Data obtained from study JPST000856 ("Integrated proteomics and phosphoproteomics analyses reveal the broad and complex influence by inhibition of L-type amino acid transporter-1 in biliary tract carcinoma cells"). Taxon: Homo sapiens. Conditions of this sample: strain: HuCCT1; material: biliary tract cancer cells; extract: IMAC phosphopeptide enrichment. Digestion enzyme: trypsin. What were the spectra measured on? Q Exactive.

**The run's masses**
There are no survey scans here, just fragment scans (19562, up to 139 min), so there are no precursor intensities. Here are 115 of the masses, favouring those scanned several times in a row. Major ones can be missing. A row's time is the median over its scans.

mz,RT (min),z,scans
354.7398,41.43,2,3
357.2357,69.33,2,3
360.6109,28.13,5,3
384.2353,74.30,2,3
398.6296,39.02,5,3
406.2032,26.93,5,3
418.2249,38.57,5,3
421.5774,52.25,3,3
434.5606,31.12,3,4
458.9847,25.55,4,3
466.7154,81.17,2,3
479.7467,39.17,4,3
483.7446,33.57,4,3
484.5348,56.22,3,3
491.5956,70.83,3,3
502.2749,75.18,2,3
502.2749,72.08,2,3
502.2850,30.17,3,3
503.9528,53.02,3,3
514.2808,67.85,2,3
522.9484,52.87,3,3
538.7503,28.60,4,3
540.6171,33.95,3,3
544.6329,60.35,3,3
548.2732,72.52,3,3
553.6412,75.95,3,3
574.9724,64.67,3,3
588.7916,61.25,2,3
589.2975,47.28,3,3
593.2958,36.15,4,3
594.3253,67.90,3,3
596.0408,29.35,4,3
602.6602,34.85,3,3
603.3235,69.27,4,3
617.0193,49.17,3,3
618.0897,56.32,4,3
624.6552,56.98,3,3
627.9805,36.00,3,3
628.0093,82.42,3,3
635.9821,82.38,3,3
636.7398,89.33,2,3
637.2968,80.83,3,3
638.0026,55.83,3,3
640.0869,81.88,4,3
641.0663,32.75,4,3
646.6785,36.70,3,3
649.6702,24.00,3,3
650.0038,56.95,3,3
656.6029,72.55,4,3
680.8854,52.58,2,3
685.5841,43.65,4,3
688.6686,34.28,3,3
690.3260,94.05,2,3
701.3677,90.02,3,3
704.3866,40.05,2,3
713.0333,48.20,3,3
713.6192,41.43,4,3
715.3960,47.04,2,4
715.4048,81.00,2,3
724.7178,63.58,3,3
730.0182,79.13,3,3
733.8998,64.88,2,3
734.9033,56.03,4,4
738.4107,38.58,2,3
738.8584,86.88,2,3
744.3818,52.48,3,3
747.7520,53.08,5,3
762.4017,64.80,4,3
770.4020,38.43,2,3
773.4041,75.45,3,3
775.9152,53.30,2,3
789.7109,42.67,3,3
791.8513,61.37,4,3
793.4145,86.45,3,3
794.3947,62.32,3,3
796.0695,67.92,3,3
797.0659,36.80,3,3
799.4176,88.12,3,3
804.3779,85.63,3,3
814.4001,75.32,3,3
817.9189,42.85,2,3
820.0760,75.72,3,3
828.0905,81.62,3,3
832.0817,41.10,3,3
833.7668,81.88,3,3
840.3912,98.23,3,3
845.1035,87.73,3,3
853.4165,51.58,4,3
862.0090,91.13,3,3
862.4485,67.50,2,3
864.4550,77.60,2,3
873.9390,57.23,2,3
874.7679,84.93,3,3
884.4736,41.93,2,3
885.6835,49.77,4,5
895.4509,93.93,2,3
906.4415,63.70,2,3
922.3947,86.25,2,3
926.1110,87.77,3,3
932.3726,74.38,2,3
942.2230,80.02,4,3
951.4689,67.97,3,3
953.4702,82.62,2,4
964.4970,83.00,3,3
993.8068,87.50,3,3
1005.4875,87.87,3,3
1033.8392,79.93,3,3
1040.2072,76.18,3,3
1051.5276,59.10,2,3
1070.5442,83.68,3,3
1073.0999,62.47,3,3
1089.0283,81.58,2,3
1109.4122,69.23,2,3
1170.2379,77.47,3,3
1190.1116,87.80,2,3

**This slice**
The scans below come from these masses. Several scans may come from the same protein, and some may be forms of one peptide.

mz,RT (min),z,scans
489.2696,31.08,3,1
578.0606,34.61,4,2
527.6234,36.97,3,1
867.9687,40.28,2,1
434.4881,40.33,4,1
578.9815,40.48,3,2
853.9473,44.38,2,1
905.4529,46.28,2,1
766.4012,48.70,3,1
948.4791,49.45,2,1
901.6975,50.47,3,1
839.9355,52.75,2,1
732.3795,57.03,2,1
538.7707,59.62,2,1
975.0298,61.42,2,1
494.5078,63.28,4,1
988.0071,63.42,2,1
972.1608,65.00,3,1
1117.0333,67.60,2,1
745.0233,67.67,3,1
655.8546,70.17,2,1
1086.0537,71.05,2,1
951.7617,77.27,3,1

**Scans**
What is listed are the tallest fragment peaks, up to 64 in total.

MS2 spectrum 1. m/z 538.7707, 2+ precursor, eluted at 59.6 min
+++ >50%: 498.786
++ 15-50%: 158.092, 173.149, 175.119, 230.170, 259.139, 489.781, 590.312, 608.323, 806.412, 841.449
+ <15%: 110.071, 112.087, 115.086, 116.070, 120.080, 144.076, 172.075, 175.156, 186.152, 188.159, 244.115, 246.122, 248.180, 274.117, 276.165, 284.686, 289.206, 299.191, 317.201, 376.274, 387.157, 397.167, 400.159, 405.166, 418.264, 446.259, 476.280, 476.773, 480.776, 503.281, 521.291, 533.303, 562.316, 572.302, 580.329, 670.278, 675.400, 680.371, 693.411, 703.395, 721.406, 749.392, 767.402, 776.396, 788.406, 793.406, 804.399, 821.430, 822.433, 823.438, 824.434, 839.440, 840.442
Annotated peaks:
175.119 → y1
276.165 → y2
476.280 → y4
533.303 → y5
680.371 → y6
397.167 → b1
158.092 → y1-NH3
259.139 → y2-NH3
446.259 → b2-H3PO4
503.281 → b3-H3PO4
590.312 → b4-H3PO4
670.278 → b4-H2O
703.395 → b5-H3PO4
489.781 → parent-H3PO4 2+
112.087 → Imm-R-NH3
120.080 → Imm-F
230.170 → cleaved tag
ID: [+229.1629]-S[+79.9663]FGSITR
Certainty: 99%
Protein: Filamin-C (FLNC, Q14315)

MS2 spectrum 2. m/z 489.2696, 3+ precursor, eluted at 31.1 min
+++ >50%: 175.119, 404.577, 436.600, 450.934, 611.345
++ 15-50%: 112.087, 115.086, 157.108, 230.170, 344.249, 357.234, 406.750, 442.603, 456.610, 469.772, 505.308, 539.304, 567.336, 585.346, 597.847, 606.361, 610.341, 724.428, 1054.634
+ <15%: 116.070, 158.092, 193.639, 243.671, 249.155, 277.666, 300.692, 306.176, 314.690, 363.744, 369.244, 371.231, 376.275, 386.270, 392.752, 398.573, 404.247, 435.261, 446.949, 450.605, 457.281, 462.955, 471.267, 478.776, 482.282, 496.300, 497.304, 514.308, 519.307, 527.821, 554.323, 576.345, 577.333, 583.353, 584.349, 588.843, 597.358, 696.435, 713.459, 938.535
Annotated peaks:
175.119 → y1
386.270 → b1
193.639 → b1 2+
314.690 → b4 2+
371.231 → b5 2+
406.750 → b6 2+
435.261 → b7 2+
157.108 → y1-H2O
158.092 → y1-NH3
497.304 → b2-NH3
249.155 → b2-NH3 2+
554.323 → b3-NH3
277.666 → b3-NH3 2+
611.345 → b4-NH3
306.176 → b4-NH3 2+
724.428 → b5-NH3
938.535 → b8-H3PO4
469.772 → b8-H3PO4 2+
519.307 → b9-H3PO4 2+
597.358 → b10-H3PO4 2+
456.610 → parent-H3PO4 3+
112.087 → Imm-R-NH3
230.170 → cleaved tag
ID: [+229.1629]-RQGGLAGS[+79.9663]VRR
Certainty: 99%
Protein: Caveolae-associated protein 3 (CAVIN3, Q969G5)

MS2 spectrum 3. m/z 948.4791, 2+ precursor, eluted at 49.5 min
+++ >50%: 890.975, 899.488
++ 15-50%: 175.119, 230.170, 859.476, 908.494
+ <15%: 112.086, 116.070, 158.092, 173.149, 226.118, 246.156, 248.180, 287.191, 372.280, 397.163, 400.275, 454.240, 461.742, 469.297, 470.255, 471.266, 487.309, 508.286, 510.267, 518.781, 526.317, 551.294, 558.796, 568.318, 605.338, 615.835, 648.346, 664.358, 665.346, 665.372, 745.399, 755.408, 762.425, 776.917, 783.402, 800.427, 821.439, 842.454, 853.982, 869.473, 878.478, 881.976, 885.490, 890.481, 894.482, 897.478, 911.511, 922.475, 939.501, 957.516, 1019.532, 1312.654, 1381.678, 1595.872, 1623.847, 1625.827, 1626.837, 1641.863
Annotated peaks:
175.119 → y1
246.156 → y2
471.266 → y4
568.318 → y5
665.372 → y6
762.425 → y7
859.476 → y8
665.346 → y12 2+
287.191 → b1
400.275 → b2
158.092 → y1-NH3
454.240 → y4-NH3
551.294 → y5-NH3
648.346 → y6-NH3
745.399 → y7-NH3
842.454 → y8-NH3
1312.654 → y12-NH3
469.297 → b3-H3PO4
526.317 → b4-H3PO4
783.402 → b6-H3PO4
939.501 → b7-H3PO4
470.255 → b7-H3PO4 2+
518.781 → b8-H3PO4 2+
615.835 → b10-H3PO4 2+
664.358 → b11-H3PO4 2+
776.917 → b13-H3PO4 2+
1623.847 → b14-H3PO4
372.280 → a2
899.488 → parent-H3PO4 2+
226.118 → int(PQ)
112.086 → Imm-R-NH3
230.170 → cleaved tag
ID: [+229.1629]-GLS[+79.9663]GPC[+57.0215]RPPPPPQAR
Certainty: 99%
Protein: Serine/threonine-protein kinase 17A (STK17A, Q9UEE5)

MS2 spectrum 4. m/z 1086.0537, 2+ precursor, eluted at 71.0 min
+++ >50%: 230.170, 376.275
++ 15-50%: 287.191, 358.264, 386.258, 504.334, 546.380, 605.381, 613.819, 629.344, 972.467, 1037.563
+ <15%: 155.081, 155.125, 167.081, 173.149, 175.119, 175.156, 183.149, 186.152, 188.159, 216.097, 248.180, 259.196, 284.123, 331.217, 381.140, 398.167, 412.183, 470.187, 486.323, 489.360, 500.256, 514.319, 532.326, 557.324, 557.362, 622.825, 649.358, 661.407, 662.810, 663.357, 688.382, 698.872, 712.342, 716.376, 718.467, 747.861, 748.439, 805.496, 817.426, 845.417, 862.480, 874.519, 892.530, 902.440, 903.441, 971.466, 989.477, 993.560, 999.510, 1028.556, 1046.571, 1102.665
Annotated peaks:
376.275 → y1
504.334 → y2
605.381 → y3
718.467 → y4
805.496 → y5
892.530 → y6
1102.665 → y8
287.191 → b1
386.258 → b2
514.319 → b3
629.344 → b4
716.376 → b5
845.417 → b6
902.440 → b7
874.519 → y6-H2O
971.466 → b8-H3PO4
259.196 → a1
358.264 → a2
486.323 → a3
688.382 → a5
817.426 → a6
230.170 → cleaved tag
972.467 → b8-H3PO4 M+1
ID: [+229.1629]-GVQDSEGS[+79.9663]PISSLTQK[+229.1629]
Certainty: 99%
Protein: Beta/gamma crystallin domain-containing protein 2 (CRYBG2, Q8N1P7)

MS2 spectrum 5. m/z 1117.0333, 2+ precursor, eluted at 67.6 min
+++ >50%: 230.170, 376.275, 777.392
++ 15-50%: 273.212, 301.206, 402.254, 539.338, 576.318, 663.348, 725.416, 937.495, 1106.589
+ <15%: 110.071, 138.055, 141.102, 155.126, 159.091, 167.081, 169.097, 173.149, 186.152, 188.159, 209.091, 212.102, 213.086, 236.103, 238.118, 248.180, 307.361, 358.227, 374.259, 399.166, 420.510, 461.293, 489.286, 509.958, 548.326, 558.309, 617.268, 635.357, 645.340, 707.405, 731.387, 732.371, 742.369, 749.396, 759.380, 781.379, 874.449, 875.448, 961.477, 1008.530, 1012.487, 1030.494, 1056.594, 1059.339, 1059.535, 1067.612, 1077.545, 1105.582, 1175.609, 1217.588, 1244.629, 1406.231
Annotated peaks:
376.275 → y1
539.338 → y2
725.416 → y3
937.495 → y5
1008.530 → y6
1105.582 → y7
301.206 → b1
402.254 → b2
489.286 → b3
576.318 → b4
663.348 → b5
777.392 → b6
874.449 → b7
961.477 → b8
707.405 → y3-H2O
558.309 → b4-H2O
645.340 → b5-H2O
759.380 → b6-H2O
1030.494 → b9-H3PO4
273.212 → a1
374.259 → a2
461.293 → a3
548.326 → a4
635.357 → a5
749.396 → a6
141.102 → int(PA-CO)
169.097 → int(PA)
212.102 → int(NP)
213.086 → int(PD)
399.166 → int(PDW)
159.091 → Imm-W
230.170 → cleaved tag
875.448 → b7 M+1
1106.589 → y7 M+1
ID: [+229.1629]-ATSSSNPSS[+79.9663]PAPDWYK[+229.1629]
Certainty: 98%
Protein: Transcriptional regulator ATRX (ATRX, P46100)

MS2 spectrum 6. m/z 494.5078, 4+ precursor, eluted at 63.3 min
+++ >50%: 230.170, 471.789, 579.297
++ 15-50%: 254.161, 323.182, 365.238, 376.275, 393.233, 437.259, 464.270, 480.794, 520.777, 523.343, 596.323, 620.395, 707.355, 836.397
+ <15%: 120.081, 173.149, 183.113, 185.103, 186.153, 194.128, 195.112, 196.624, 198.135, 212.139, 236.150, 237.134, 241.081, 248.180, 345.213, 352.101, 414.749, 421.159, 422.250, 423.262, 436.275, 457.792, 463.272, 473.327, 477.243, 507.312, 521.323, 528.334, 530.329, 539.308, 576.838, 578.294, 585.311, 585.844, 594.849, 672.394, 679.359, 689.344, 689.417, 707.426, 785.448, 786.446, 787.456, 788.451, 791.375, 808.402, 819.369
Annotated peaks:
376.275 → y1
523.343 → y2
620.395 → y3
520.777 → y6 2+
393.233 → b1
464.270 → b2
579.297 → b3
707.355 → b4
836.397 → b5
689.417 → y4-H3PO4
345.213 → y4-H3PO4 2+
423.262 → y5-H3PO4 2+
471.789 → y6-H3PO4 2+
521.323 → y7-H3PO4 2+
585.844 → y8-H3PO4 2+
689.344 → b4-H2O
819.369 → b5-NH3
365.238 → a1
436.275 → a2
679.359 → a4
808.402 → a5
254.161 → int(PR)
421.159 → int(PRS[+79.9663])
120.081 → Imm-F
230.170 → cleaved tag
ID: [+229.1629]-YADQEVPRS[+79.9663]PFK[+229.1629]
Certainty: 99%
Protein: Filamin-C (FLNC, Q14315)

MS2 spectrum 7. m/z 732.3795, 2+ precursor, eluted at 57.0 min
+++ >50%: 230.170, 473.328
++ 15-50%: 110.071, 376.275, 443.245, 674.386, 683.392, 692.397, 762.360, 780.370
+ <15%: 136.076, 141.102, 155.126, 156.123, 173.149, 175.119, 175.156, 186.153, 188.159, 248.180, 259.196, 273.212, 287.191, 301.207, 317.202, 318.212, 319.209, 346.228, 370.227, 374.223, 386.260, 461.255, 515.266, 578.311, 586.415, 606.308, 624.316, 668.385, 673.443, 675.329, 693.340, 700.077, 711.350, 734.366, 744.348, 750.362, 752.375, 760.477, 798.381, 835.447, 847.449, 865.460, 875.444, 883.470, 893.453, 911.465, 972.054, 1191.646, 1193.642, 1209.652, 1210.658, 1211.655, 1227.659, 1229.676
Annotated peaks:
376.275 → y1
473.328 → y2
586.415 → y3
673.443 → y4
287.191 → b1
374.223 → b2
461.255 → b3
624.316 → b4
443.245 → b3-H2O
606.308 → b4-H2O
693.340 → b5-H3PO4
780.370 → b6-H3PO4
893.453 → b7-H3PO4
259.196 → a1
346.228 → a2
683.392 → parent-H3PO4 2+
136.076 → Imm-Y
230.170 → cleaved tag
ID: [+229.1629]-GSSYS[+79.9663]SIPK[+229.1629]
Certainty: 45%
Alternative assignments: [+229.1629]-GSSYSS[+79.9663]IPK[+229.1629] 30%; [+229.1629]-GSS[+79.9663]YSSIPK[+229.1629] 20%
The site of the modification is ambiguous.
Protein: Filamin-C (FLNC, Q14315)

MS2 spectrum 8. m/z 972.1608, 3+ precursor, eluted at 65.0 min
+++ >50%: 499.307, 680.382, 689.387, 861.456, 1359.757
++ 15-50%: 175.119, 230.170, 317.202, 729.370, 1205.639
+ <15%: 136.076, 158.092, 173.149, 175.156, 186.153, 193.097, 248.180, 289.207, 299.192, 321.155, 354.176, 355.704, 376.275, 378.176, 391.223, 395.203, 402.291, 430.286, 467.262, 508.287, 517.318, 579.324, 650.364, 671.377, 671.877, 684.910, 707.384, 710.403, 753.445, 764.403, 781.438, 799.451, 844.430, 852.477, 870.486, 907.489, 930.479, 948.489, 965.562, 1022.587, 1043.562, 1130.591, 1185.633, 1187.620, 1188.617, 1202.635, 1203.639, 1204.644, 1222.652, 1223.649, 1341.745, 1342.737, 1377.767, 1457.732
Annotated peaks:
175.119 → y1
508.287 → b2
579.324 → b3
650.364 → b4
764.403 → b5
861.456 → b6
948.489 → b7
753.445 → b10 2+
158.092 → y1-NH3
844.430 → b6-NH3
930.479 → b7-H2O
136.076 → Imm-Y
ID: [+229.1629]-FMAANPSK[+229.1629]ISY[+79.9663]EPITTT[+79.9663]LRR
Certainty: 15%
Alternative assignments: [+229.1629]-FMAANPSK[+229.1629]ISY[+79.9663]EPITT[+79.9663]TLRR 15%; [+229.1629]-FMAANPSK[+229.1629]ISY[+79.9663]EPIT[+79.9663]TTLRR 15%; [+229.1629]-FMAANPSK[+229.1629]ISYEPITT[+79.9663]T[+79.9663]LRR 10%; something unlisted 45%
The site of the modification is ambiguous.
Protein: Sodium channel protein type 5 subunit alpha (SCN5A, Q14524), if the peptide is right

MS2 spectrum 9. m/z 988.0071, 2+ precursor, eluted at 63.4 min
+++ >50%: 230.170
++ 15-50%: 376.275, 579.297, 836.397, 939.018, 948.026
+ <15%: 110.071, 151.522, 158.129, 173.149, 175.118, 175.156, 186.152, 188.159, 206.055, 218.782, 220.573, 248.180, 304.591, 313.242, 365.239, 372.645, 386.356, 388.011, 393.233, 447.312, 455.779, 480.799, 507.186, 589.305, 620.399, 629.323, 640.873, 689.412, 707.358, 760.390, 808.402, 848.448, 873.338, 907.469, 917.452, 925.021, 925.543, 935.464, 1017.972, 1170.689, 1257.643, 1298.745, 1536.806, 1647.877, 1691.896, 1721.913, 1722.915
Same neutral mass as scan 6, in a different charge state and at about the same time. Shared peaks include that scan's b1, b3, b4, b5, y1 and y3.
Annotated peaks:
376.275 → y1
620.399 → y3
393.233 → b1
579.297 → b3
707.358 → b4
836.397 → b5
935.464 → b6
689.412 → y4-H3PO4
1170.689 → y8-H3PO4
1298.745 → y9-H3PO4
917.452 → b6-H2O
1257.643 → b9-H3PO4
629.323 → b9-H3PO4 2+
365.239 → a1
808.402 → a5
907.469 → a6
939.018 → parent-H3PO4 2+
230.170 → cleaved tag
ID: [+229.1629]-YADQEVPRS[+79.9663]PFK[+229.1629]
Certainty: 99%
Protein: Filamin-C (FLNC, Q14315)

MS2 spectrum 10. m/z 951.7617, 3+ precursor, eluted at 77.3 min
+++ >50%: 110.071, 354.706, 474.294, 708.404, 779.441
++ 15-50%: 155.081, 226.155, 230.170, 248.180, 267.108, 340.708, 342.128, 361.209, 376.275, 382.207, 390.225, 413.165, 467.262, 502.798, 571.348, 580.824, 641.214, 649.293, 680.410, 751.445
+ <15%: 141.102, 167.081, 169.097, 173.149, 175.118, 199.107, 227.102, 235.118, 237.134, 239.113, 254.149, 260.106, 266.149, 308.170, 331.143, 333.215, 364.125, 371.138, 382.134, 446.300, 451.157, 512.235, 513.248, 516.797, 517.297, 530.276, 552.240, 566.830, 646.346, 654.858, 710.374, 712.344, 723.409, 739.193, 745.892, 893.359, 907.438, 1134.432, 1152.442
Annotated peaks:
739.193 → y6
361.209 → b1
474.294 → b2
571.348 → b3
708.404 → b4
354.706 → b4 2+
779.441 → b5
390.225 → b5 2+
467.262 → b7 2+
516.797 → b8 2+
580.824 → b9 2+
646.346 → b10 2+
710.374 → b11 2+
745.892 → b12 2+
641.214 → y6-H3PO4
1152.442 → y11-H3PO4
333.215 → a1
446.300 → a2
680.410 → a4
751.445 → a5
141.102 → int(AP-CO)
155.081 → int(PG)
169.097 → int(AP)
199.107 → int(PE-CO)
227.102 → int(PE)
235.118 → int(PH)
237.134 → int(VH)
239.113 → int(HE-CO)
254.149 → int(PGV)
260.106 → int(QM)
267.108 → int(HE)
308.170 → int(AVH)
331.143 → int(MQA)
342.128 → int(PED)
364.125 → int(HED-H2O)
382.134 → int(HED)
382.207 → int(PGVQ)
413.165 → int(PEDA)
512.235 → int(PEDAV)
513.248 → int(PGVQM)
649.293 → int(PEDAVH)
110.071 → Imm-H
230.170 → cleaved tag
517.297 → b8 2+ M+1
ID: [+229.1629]-MLPHAPGVQMQAIPEDAVHEDS[+79.9663]GD
Certainty: 99%
Protein: Histone deacetylase 2 (HDAC2, Q92769)

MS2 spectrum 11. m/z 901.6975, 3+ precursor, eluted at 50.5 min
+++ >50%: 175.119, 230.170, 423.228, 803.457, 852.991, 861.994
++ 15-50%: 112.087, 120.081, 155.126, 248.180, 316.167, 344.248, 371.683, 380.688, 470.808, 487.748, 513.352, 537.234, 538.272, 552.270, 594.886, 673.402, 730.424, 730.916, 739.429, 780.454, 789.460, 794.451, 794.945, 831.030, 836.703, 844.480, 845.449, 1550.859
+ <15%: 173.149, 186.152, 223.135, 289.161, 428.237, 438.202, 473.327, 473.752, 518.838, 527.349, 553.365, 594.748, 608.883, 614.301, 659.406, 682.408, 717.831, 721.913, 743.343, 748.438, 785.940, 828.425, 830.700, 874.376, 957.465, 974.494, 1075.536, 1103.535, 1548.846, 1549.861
Annotated peaks:
175.119 → y1
223.135 → y4 2+
316.167 → y6 2+
380.688 → y7 2+
438.202 → y8 2+
730.424 → b4
845.449 → b5
423.228 → b5 2+
974.494 → b6
487.748 → b6 2+
1103.535 → b7
552.270 → b7 2+
428.237 → y4-NH3
614.301 → y6-NH3
743.343 → y7-NH3
371.683 → y7-H2O 2+
537.234 → y10-H3PO4 2+
594.748 → y11-H3PO4 2+
553.365 → b3-NH3
828.425 → b5-NH3
957.465 → b6-NH3
717.831 → b10-H3PO4 2+
1075.536 → a7
112.087 → Imm-R-NH3
120.081 → Imm-F
230.170 → cleaved tag
ID: [+229.1629]-RIAC[+57.0215]DEEFS[+79.9663]DS[+79.9663]EDEGEGGRR
Certainty: 90%
Protein: Histone deacetylase 2 (HDAC2, Q92769)

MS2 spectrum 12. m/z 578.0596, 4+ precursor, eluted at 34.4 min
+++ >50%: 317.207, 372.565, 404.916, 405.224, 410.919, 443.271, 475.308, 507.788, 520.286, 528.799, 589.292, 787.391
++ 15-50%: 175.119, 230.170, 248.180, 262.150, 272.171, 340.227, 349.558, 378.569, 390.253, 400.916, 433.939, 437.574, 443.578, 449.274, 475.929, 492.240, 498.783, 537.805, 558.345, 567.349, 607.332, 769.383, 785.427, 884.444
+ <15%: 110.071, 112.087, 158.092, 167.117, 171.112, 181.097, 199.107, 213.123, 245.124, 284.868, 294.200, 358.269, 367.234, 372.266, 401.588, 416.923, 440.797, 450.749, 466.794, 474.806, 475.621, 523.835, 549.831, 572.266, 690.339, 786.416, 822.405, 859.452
Annotated peaks:
175.119 → y1
262.150 → y2
492.240 → y4
589.292 → y5
690.339 → y6
787.391 → y7
884.444 → y8
372.266 → b2 2+
440.797 → b3 2+
294.200 → b3 3+
443.578 → b7 3+
475.929 → b8 3+
158.092 → y1-NH3
245.124 → y2-NH3
572.266 → y5-NH3
769.383 → y7-H2O
475.308 → b4-H3PO4 2+
523.835 → b5-H3PO4 2+
567.349 → b6-H3PO4 2+
607.332 → b6-H2O 2+
110.071 → Imm-H
112.087 → Imm-R-NH3
230.170 → cleaved tag
ID: [+229.1629]-RK[+229.1629]HS[+79.9663]PSPPPPTPTESR
Certainty: 99%
Protein: SWI/SNF complex subunit SMARCC1 (SMARCC1, Q92922)

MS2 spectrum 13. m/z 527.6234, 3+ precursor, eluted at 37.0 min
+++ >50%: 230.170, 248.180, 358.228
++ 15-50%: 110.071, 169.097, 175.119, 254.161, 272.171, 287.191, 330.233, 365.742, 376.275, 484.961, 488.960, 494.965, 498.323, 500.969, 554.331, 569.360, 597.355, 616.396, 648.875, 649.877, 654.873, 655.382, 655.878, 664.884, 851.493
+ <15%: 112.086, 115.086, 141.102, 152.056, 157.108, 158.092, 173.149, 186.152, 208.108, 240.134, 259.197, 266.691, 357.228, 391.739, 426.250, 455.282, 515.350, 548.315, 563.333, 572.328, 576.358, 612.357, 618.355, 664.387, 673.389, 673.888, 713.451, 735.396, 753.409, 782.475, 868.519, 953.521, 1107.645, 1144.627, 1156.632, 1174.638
Annotated peaks:
376.275 → y1
266.691 → y2 2+
365.742 → y4 2+
287.191 → b1
358.228 → b2
455.282 → b3
597.355 → b5
515.350 → y2-NH3
616.396 → y3-NH3
713.451 → y4-NH3
357.228 → y4-NH3 2+
563.333 → y9-H3PO4 2+
753.409 → b7-H3PO4
259.197 → a1
330.233 → a2
569.360 → a5
494.965 → parent-H3PO4 3+
240.134 → int(APA)
112.086 → Imm-R-NH3
230.170 → cleaved tag
ID: [+229.1629]-GAPAASS[+79.9663]PTRK[+229.1629]
Certainty: 80%
Alternative assignments: [+229.1629]-GAPAAS[+79.9663]SPTRK[+229.1629] 15%
The site of the modification is ambiguous.
Protein: Beta/gamma crystallin domain-containing protein 2 (CRYBG2, Q8N1P7)

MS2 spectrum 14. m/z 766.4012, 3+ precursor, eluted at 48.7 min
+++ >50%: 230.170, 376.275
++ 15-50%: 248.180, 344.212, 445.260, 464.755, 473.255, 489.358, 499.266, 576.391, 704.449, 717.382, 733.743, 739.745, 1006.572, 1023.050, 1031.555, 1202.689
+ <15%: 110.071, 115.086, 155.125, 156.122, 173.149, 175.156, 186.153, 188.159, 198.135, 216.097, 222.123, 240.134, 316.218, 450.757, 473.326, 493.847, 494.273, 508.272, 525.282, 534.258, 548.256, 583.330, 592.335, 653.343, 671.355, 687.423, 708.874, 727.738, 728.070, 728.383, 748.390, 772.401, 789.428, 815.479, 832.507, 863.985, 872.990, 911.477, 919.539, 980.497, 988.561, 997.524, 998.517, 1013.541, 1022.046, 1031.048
Annotated peaks:
376.275 → y1
489.358 → y2
576.391 → y3
704.449 → y4
832.507 → y5
919.539 → y6
1006.572 → y7
1202.689 → y9
344.212 → b1
473.255 → b2
671.355 → b4
772.401 → b5
464.755 → b6 2+
548.256 → b7 2+
687.423 → y4-NH3
815.479 → y5-NH3
988.561 → y7-H2O
863.985 → y14-H3PO4 2+
653.343 → b4-H2O
911.477 → b6-NH3
997.524 → b7-H3PO4
499.266 → b7-H3PO4 2+
748.390 → b12-H3PO4 2+
316.218 → a1
445.260 → a2
733.743 → parent-H3PO4 3+
216.097 → int(SQ)
230.170 → cleaved tag
ID: [+229.1629]-NEPTTRS[+79.9663]PVSSQQSLK[+229.1629]
Certainty: 99%
Protein: GRIP and coiled-coil domain-containing protein 2 (GCC2, Q8IWJ2)

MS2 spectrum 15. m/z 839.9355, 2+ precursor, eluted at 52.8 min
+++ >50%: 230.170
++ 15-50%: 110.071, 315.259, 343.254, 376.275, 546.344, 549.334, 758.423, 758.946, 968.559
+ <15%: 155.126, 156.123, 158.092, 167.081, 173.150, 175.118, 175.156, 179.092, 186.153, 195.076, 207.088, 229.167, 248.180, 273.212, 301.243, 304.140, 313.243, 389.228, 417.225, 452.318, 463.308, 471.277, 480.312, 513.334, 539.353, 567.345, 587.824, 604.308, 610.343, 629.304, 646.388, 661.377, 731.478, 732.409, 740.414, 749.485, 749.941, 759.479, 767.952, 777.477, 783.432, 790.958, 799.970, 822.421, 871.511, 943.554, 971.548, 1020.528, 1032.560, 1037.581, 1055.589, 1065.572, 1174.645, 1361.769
Annotated peaks:
376.275 → y1
463.308 → y2
610.343 → y3
822.421 → y5
1032.560 → y7
343.254 → b1
480.312 → b2
546.344 → y3-CH4SO
758.423 → y5-CH4SO
871.511 → y6-CH4SO
968.559 → y7-CH4SO
549.334 → b3-H3PO4
629.304 → b3-H2O
646.388 → b4-H3PO4
971.548 → b7-H3PO4
315.259 → a1
452.318 → a2
110.071 → Imm-H
230.170 → cleaved tag
ID: [+229.1629]-IHS[+79.9663]PIPDM[+15.9949]SK[+229.1629]
Certainty: 99%
Protein: Zinc finger CCHC domain-containing protein 8 (ZCCHC8, Q6NZY4)

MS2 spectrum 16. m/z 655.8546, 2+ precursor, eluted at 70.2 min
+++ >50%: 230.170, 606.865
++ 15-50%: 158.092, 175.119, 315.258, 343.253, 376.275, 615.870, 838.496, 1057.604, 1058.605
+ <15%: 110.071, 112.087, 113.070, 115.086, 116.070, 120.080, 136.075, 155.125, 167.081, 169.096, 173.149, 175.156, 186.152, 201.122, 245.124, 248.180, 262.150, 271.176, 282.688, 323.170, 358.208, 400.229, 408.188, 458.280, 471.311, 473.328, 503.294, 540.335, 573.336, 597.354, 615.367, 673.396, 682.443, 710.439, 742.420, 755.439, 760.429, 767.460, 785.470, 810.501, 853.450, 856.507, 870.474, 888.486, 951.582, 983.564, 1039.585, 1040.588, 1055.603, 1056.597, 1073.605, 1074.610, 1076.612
Annotated peaks:
175.119 → y1
262.150 → y2
503.294 → y5
673.396 → y7
343.253 → b1
471.311 → b2
158.092 → y1-NH3
245.124 → y2-NH3
358.208 → y3-NH3
742.420 → y8-H3PO4
870.474 → y9-H3PO4
540.335 → b3-H3PO4
597.354 → b4-H3PO4
710.439 → b5-H3PO4
767.460 → b6-H3PO4
838.496 → b7-H3PO4
951.582 → b8-H3PO4
315.258 → a1
606.865 → parent-H3PO4 2+
112.087 → Imm-R-NH3
230.170 → cleaved tag
ID: [+229.1629]-IQS[+79.9663]GLGALSR
Certainty: 99%
Protein: Caveolae-associated protein 3 (CAVIN3, Q969G5)

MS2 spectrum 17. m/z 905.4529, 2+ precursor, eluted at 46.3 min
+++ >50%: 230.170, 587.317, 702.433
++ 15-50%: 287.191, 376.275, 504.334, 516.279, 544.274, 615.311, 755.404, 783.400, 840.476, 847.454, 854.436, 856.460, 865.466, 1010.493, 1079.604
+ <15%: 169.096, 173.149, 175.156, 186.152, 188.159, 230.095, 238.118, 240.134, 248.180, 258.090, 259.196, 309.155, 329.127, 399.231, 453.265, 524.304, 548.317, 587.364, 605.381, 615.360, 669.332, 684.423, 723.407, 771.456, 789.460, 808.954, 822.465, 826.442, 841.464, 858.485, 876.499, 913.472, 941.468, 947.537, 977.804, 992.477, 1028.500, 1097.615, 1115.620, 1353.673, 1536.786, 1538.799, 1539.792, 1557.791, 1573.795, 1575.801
Annotated peaks:
376.275 → y1
504.334 → y2
605.381 → y3
702.433 → y4
287.191 → b1
544.274 → b3
615.311 → b4
783.400 → b6
854.436 → b7
941.468 → b8
684.423 → y4-H2O
771.456 → y5-H3PO4
858.485 → y6-H3PO4
1097.615 → y9-H3PO4
1010.493 → b9-H3PO4
259.196 → a1
516.279 → a3
587.317 → a4
755.404 → a6
826.442 → a7
913.472 → a8
856.460 → parent-H3PO4 2+
169.096 → int(AP)
230.095 → int(PC[+57.0215]-CO)
240.134 → int(APA)
258.090 → int(PC[+57.0215])
329.127 → int(PC[+57.0215]A)
230.170 → cleaved tag
ID: [+229.1629]-GPC[+57.0215]APAASS[+79.9663]PTQK[+229.1629]
Certainty: 98%
Protein: Beta/gamma crystallin domain-containing protein 2 (CRYBG2, Q8N1P7)

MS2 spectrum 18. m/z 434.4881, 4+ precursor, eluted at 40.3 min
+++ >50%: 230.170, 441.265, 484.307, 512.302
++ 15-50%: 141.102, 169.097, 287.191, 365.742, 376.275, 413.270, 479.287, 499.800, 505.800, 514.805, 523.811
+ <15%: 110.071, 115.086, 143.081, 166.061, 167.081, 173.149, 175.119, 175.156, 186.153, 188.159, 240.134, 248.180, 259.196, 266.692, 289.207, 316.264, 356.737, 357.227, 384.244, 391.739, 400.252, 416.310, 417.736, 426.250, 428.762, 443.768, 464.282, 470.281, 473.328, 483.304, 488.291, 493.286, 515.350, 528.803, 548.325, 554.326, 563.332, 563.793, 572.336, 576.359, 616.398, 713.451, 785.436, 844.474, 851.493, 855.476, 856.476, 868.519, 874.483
Annotated peaks:
376.275 → y1
266.692 → y2 2+
365.742 → y4 2+
563.793 → y8 2+
287.191 → b1
384.244 → b2
441.265 → b3
512.302 → b4
515.350 → y2-NH3
616.398 → y3-NH3
713.451 → y4-NH3
356.737 → y4-H2O 2+
357.227 → y4-NH3 2+
400.252 → y5-H3PO4 2+
443.768 → y6-H3PO4 2+
479.287 → y7-H3PO4 2+
514.805 → y8-H3PO4 2+
563.332 → y9-H3PO4 2+
259.196 → a1
413.270 → a3
484.307 → a4
115.086 → int(AA-CO)
141.102 → int(AP-CO)
143.081 → int(AA)
169.097 → int(AP)
240.134 → int(APA)
230.170 → cleaved tag
ID: [+229.1629]-GPGAPAASS[+79.9663]PTRK[+229.1629]
Certainty: 90%
Alternative assignments: [+229.1629]-GPGAPAAS[+79.9663]SPTRK[+229.1629] 5%
The site of the modification is ambiguous.
Protein: Beta/gamma crystallin domain-containing protein 2 (CRYBG2, Q8N1P7)

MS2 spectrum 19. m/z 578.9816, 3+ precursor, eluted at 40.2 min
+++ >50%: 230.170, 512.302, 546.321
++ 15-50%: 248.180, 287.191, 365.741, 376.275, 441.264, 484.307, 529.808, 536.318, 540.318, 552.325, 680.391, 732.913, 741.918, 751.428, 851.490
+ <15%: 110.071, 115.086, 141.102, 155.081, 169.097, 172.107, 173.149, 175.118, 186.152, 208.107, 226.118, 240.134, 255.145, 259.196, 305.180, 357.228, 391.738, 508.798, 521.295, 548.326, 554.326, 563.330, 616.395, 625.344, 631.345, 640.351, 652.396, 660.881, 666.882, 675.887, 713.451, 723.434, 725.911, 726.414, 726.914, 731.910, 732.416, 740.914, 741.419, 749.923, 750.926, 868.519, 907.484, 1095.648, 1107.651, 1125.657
The same neutral mass as scan 18, at another charge and at about the same time. Shared peaks include scan 18's b1, b3, b4, y1 and y4 2+.
Annotated peaks:
376.275 → y1
365.741 → y4 2+
287.191 → b1
441.264 → b3
512.302 → b4
680.391 → b6
751.428 → b7
616.395 → y3-NH3
713.451 → y4-NH3
357.228 → y4-NH3 2+
1125.657 → y9-H3PO4
563.330 → y9-H3PO4 2+
675.887 → y12-H3PO4 2+
907.484 → b9-H3PO4
631.345 → b12-H3PO4 2+
259.196 → a1
484.307 → a4
652.396 → a6
723.434 → a7
546.321 → parent-H3PO4 3+
226.118 → int(PGA)
240.134 → int(APA)
230.170 → cleaved tag
ID: [+229.1629]-GPGAPAASS[+79.9663]PTRK[+229.1629]
Certainty: 80%
Alternative assignments: [+229.1629]-GPGAPAAS[+79.9663]SPTRK[+229.1629] 15%
The site of the modification is ambiguous.
Protein: Beta/gamma crystallin domain-containing protein 2 (CRYBG2, Q8N1P7)

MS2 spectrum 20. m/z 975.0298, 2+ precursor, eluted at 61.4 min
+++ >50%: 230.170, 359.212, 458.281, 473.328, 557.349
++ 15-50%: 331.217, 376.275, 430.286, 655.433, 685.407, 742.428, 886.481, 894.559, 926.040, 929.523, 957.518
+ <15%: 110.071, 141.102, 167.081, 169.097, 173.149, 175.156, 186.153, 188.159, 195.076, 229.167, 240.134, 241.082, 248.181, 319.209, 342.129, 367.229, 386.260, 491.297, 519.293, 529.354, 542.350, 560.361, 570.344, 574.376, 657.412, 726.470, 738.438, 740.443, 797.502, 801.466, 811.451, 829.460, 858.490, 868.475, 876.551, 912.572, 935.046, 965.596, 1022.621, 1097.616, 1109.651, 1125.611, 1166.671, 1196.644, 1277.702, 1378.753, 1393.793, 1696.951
Annotated peaks:
376.275 → y1
473.328 → y2
359.212 → b1
458.281 → b2
557.349 → b3
685.407 → b4
742.428 → b5
829.460 → b6
886.481 → b7
957.518 → b8
1125.611 → b10
1196.644 → b11
542.350 → y3-H3PO4
655.433 → y4-H3PO4
726.470 → y5-H3PO4
797.502 → y6-H3PO4
894.559 → y7-H3PO4
965.596 → y8-H3PO4
1022.621 → y9-H3PO4
1109.651 → y10-H3PO4
1166.671 → y11-H3PO4
1393.793 → y13-H3PO4
811.451 → b6-H2O
868.475 → b7-H2O
1378.753 → b13-H3PO4
331.217 → a1
430.286 → a2
529.354 → a3
657.412 → a4
801.466 → a6
858.490 → a7
929.523 → a8
1097.616 → a10
926.040 → parent-H3PO4 2+
141.102 → int(AP-CO)
169.097 → int(AP)
240.134 → int(APA)
230.170 → cleaved tag
ID: [+229.1629]-EVVQGSGAPAALS[+79.9663]PK[+229.1629]
Certainty: 99%
Protein: Beta/gamma crystallin domain-containing protein 2 (CRYBG2, Q8N1P7)

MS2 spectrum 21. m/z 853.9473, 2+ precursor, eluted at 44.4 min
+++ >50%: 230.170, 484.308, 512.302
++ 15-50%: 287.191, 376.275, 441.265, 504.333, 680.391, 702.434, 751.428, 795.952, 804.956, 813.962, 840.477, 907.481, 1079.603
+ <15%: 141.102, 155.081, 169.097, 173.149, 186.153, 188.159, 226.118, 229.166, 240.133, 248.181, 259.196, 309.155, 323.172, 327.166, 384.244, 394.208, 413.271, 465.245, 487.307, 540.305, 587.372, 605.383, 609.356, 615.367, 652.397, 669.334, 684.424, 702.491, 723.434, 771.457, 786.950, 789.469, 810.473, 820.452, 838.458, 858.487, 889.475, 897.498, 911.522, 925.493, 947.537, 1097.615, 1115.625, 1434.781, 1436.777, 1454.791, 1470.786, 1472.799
Annotated peaks:
376.275 → y1
504.333 → y2
605.383 → y3
702.434 → y4
287.191 → b1
384.244 → b2
441.265 → b3
512.302 → b4
609.356 → b5
680.391 → b6
751.428 → b7
838.458 → b8
487.307 → y2-NH3
587.372 → y3-H2O
684.424 → y4-H2O
771.457 → y5-H3PO4
858.487 → y6-H3PO4
1097.615 → y9-H3PO4
820.452 → b8-H2O
907.481 → b9-H3PO4
259.196 → a1
413.271 → a3
484.308 → a4
652.397 → a6
723.434 → a7
804.956 → parent-H3PO4 2+
141.102 → int(AP-CO)
155.081 → int(PG)
169.097 → int(AP)
226.118 → int(PGA)
240.133 → int(APA)
309.155 → int(PTQ-H2O)
323.172 → int(PGAP)
327.166 → int(PTQ)
394.208 → int(PGAPA)
465.245 → int(PGAPAA)
230.170 → cleaved tag
ID: [+229.1629]-GPGAPAASS[+79.9663]PTQK[+229.1629]
Certainty: 95%
Protein: Beta/gamma crystallin domain-containing protein 2 (CRYBG2, Q8N1P7)

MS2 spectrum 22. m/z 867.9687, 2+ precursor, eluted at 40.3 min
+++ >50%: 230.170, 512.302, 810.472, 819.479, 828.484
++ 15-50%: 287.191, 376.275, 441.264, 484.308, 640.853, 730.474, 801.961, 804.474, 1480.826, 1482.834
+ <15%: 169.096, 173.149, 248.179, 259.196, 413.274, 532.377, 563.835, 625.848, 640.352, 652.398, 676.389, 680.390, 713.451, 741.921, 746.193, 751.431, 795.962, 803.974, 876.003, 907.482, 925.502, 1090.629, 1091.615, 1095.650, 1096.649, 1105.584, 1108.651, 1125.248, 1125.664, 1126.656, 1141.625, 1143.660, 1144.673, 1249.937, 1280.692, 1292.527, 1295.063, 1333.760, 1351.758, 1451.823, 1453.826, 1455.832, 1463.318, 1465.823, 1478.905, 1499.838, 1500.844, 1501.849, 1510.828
Same neutral mass as scan 18, at another charge and at about the same time. Shared peaks include scan 18's b1, b3, b4 and y1.
Annotated peaks:
376.275 → y1
532.377 → y2
730.474 → y4
287.191 → b1
441.264 → b3
512.302 → b4
680.390 → b6
751.431 → b7
713.451 → y4-NH3
1125.664 → y9-H3PO4
907.482 → b9-H3PO4
1105.584 → b11-H3PO4
259.196 → a1
413.274 → a3
484.308 → a4
652.398 → a6
230.170 → cleaved tag
ID: [+229.1629]-GPGAPAASS[+79.9663]PTRK[+229.1629]
Certainty: 80%
Alternative assignments: [+229.1629]-GPGAPAAS[+79.9663]SPTRK[+229.1629] 20%
The site of the modification is ambiguous.
Protein: Beta/gamma crystallin domain-containing protein 2 (CRYBG2, Q8N1P7)

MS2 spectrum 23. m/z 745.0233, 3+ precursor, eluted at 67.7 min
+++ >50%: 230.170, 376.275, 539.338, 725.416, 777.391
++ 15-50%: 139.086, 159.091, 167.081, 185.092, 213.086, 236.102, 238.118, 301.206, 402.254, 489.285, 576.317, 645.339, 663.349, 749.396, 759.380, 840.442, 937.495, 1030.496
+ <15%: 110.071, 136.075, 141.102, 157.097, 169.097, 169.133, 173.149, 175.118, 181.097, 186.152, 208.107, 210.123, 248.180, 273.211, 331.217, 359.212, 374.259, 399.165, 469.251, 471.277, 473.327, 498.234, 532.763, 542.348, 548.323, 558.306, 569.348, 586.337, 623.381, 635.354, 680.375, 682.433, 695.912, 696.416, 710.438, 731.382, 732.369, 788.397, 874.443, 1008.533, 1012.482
The same neutral mass as scan 5, in a different charge state and at about the same time. Recurring here: that scan's b5, b6, b7, y1, y2, y3, y5 and y6.
Annotated peaks:
376.275 → y1
539.338 → y2
725.416 → y3
840.442 → y4
937.495 → y5
469.251 → y5 2+
1008.533 → y6
301.206 → b1
402.254 → b2
489.285 → b3
576.317 → b4
663.349 → b5
777.391 → b6
874.443 → b7
471.277 → b3-H2O
558.306 → b4-H2O
645.339 → b5-H2O
759.380 → b6-H2O
1030.496 → b9-H3PO4
273.211 → a1
374.259 → a2
548.323 → a4
635.354 → a5
749.396 → a6
141.102 → int(PA-CO)
157.097 → int(PS-CO)
167.081 → int(PS-H2O)
169.097 → int(PA)
185.092 → int(PS)
213.086 → int(PD)
399.165 → int(PDW)
136.075 → Imm-Y
159.091 → Imm-W
230.170 → cleaved tag
ID: [+229.1629]-ATSSSNPSS[+79.9663]PAPDWYK[+229.1629]
Certainty: 80%
Alternative assignments: [+229.1629]-ATSSSNPS[+79.9663]SPAPDWYK[+229.1629] 15%
The site of the modification is ambiguous.
Protein: Transcriptional regulator ATRX (ATRX, P46100)

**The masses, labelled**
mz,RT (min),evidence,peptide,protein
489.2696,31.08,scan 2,[+229.1629]-RQGGLAGS[+79.9663]VRR,CAVIN3
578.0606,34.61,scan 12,[+229.1629]-RK[+229.1629]HS[+79.9663]PSPPPPTPTESR,SMARCC1
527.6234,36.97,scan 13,[+229.1629]-GAPAASS[+79.9663]PTRK[+229.1629] (site uncertain),CRYBG2
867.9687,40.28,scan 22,[+229.1629]-GPGAPAASS[+79.9663]PTRK[+229.1629] (site uncertain),CRYBG2
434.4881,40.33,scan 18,[+229.1629]-GPGAPAASS[+79.9663]PTRK[+229.1629] (site uncertain),CRYBG2
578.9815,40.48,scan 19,[+229.1629]-GPGAPAASS[+79.9663]PTRK[+229.1629] (site uncertain),CRYBG2
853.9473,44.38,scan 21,[+229.1629]-GPGAPAASS[+79.9663]PTQK[+229.1629],CRYBG2
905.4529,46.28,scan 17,[+229.1629]-GPC[+57.0215]APAASS[+79.9663]PTQK[+229.1629],CRYBG2
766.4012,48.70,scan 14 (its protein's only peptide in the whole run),[+229.1629]-NEPTTRS[+79.9663]PVSSQQSLK[+229.1629],GCC2 (rests on one peptide)
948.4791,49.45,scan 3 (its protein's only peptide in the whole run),[+229.1629]-GLS[+79.9663]GPC[+57.0215]RPPPPPQAR,STK17A (rests on one peptide)
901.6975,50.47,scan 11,[+229.1629]-RIAC[+57.0215]DEEFS[+79.9663]DS[+79.9663]EDEGEGGRR,HDAC2
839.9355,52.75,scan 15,[+229.1629]-IHS[+79.9663]PIPDM[+15.9949]SK[+229.1629],ZCCHC8
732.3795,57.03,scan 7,[+229.1629]-GSSYS[+79.9663]SIPK[+229.1629] (site uncertain),FLNC
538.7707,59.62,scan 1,[+229.1629]-S[+79.9663]FGSITR,FLNC
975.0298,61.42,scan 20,[+229.1629]-EVVQGSGAPAALS[+79.9663]PK[+229.1629],CRYBG2
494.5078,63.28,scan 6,[+229.1629]-YADQEVPRS[+79.9663]PFK[+229.1629],FLNC
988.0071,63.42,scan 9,[+229.1629]-YADQEVPRS[+79.9663]PFK[+229.1629],FLNC
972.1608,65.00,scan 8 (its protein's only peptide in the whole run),[+229.1629]-FMAANPSK[+229.1629]ISY[+79.9663]EPITTT[+79.9663]LRR (only a guess),"SCN5A, if the peptide is right (rests on one peptide)"
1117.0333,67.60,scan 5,[+229.1629]-ATSSSNPSS[+79.9663]PAPDWYK[+229.1629],ATRX
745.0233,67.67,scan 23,[+229.1629]-ATSSSNPSS[+79.9663]PAPDWYK[+229.1629] (site uncertain),ATRX
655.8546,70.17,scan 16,[+229.1629]-IQS[+79.9663]GLGALSR,CAVIN3
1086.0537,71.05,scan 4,[+229.1629]-GVQDSEGS[+79.9663]PISSLTQK[+229.1629],CRYBG2
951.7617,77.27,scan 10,[+229.1629]-MLPHAPGVQMQAIPEDAVHEDS[+79.9663]GD,HDAC2

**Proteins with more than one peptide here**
- Scans 1, 6, 7 and 9: 3 peptides of Filamin-C (FLNC, Q14315). These scans cover residues 1519-1530, 2233-2239 and 2622-2630 of its 2725 residues.
- Scans 2 and 16: 2 peptides of Caveolae-associated protein 3 (CAVIN3, Q969G5). These scans cover residues 49-69 of its 261 residues.
- Scans 4, 13, 17, 18, 19, 20, 21 and 22: 6 peptides of Beta/gamma crystallin domain-containing protein 2 (CRYBG2, Q8N1P7). These scans cover residues 466-478, 500-512, 602-629 and 681-696 of its 1661 residues.
- Scans 10 and 11: 2 peptides of Histone deacetylase 2 (HDAC2, Q92769). These scans cover residues 373-396 and 414-433 of its 488 residues.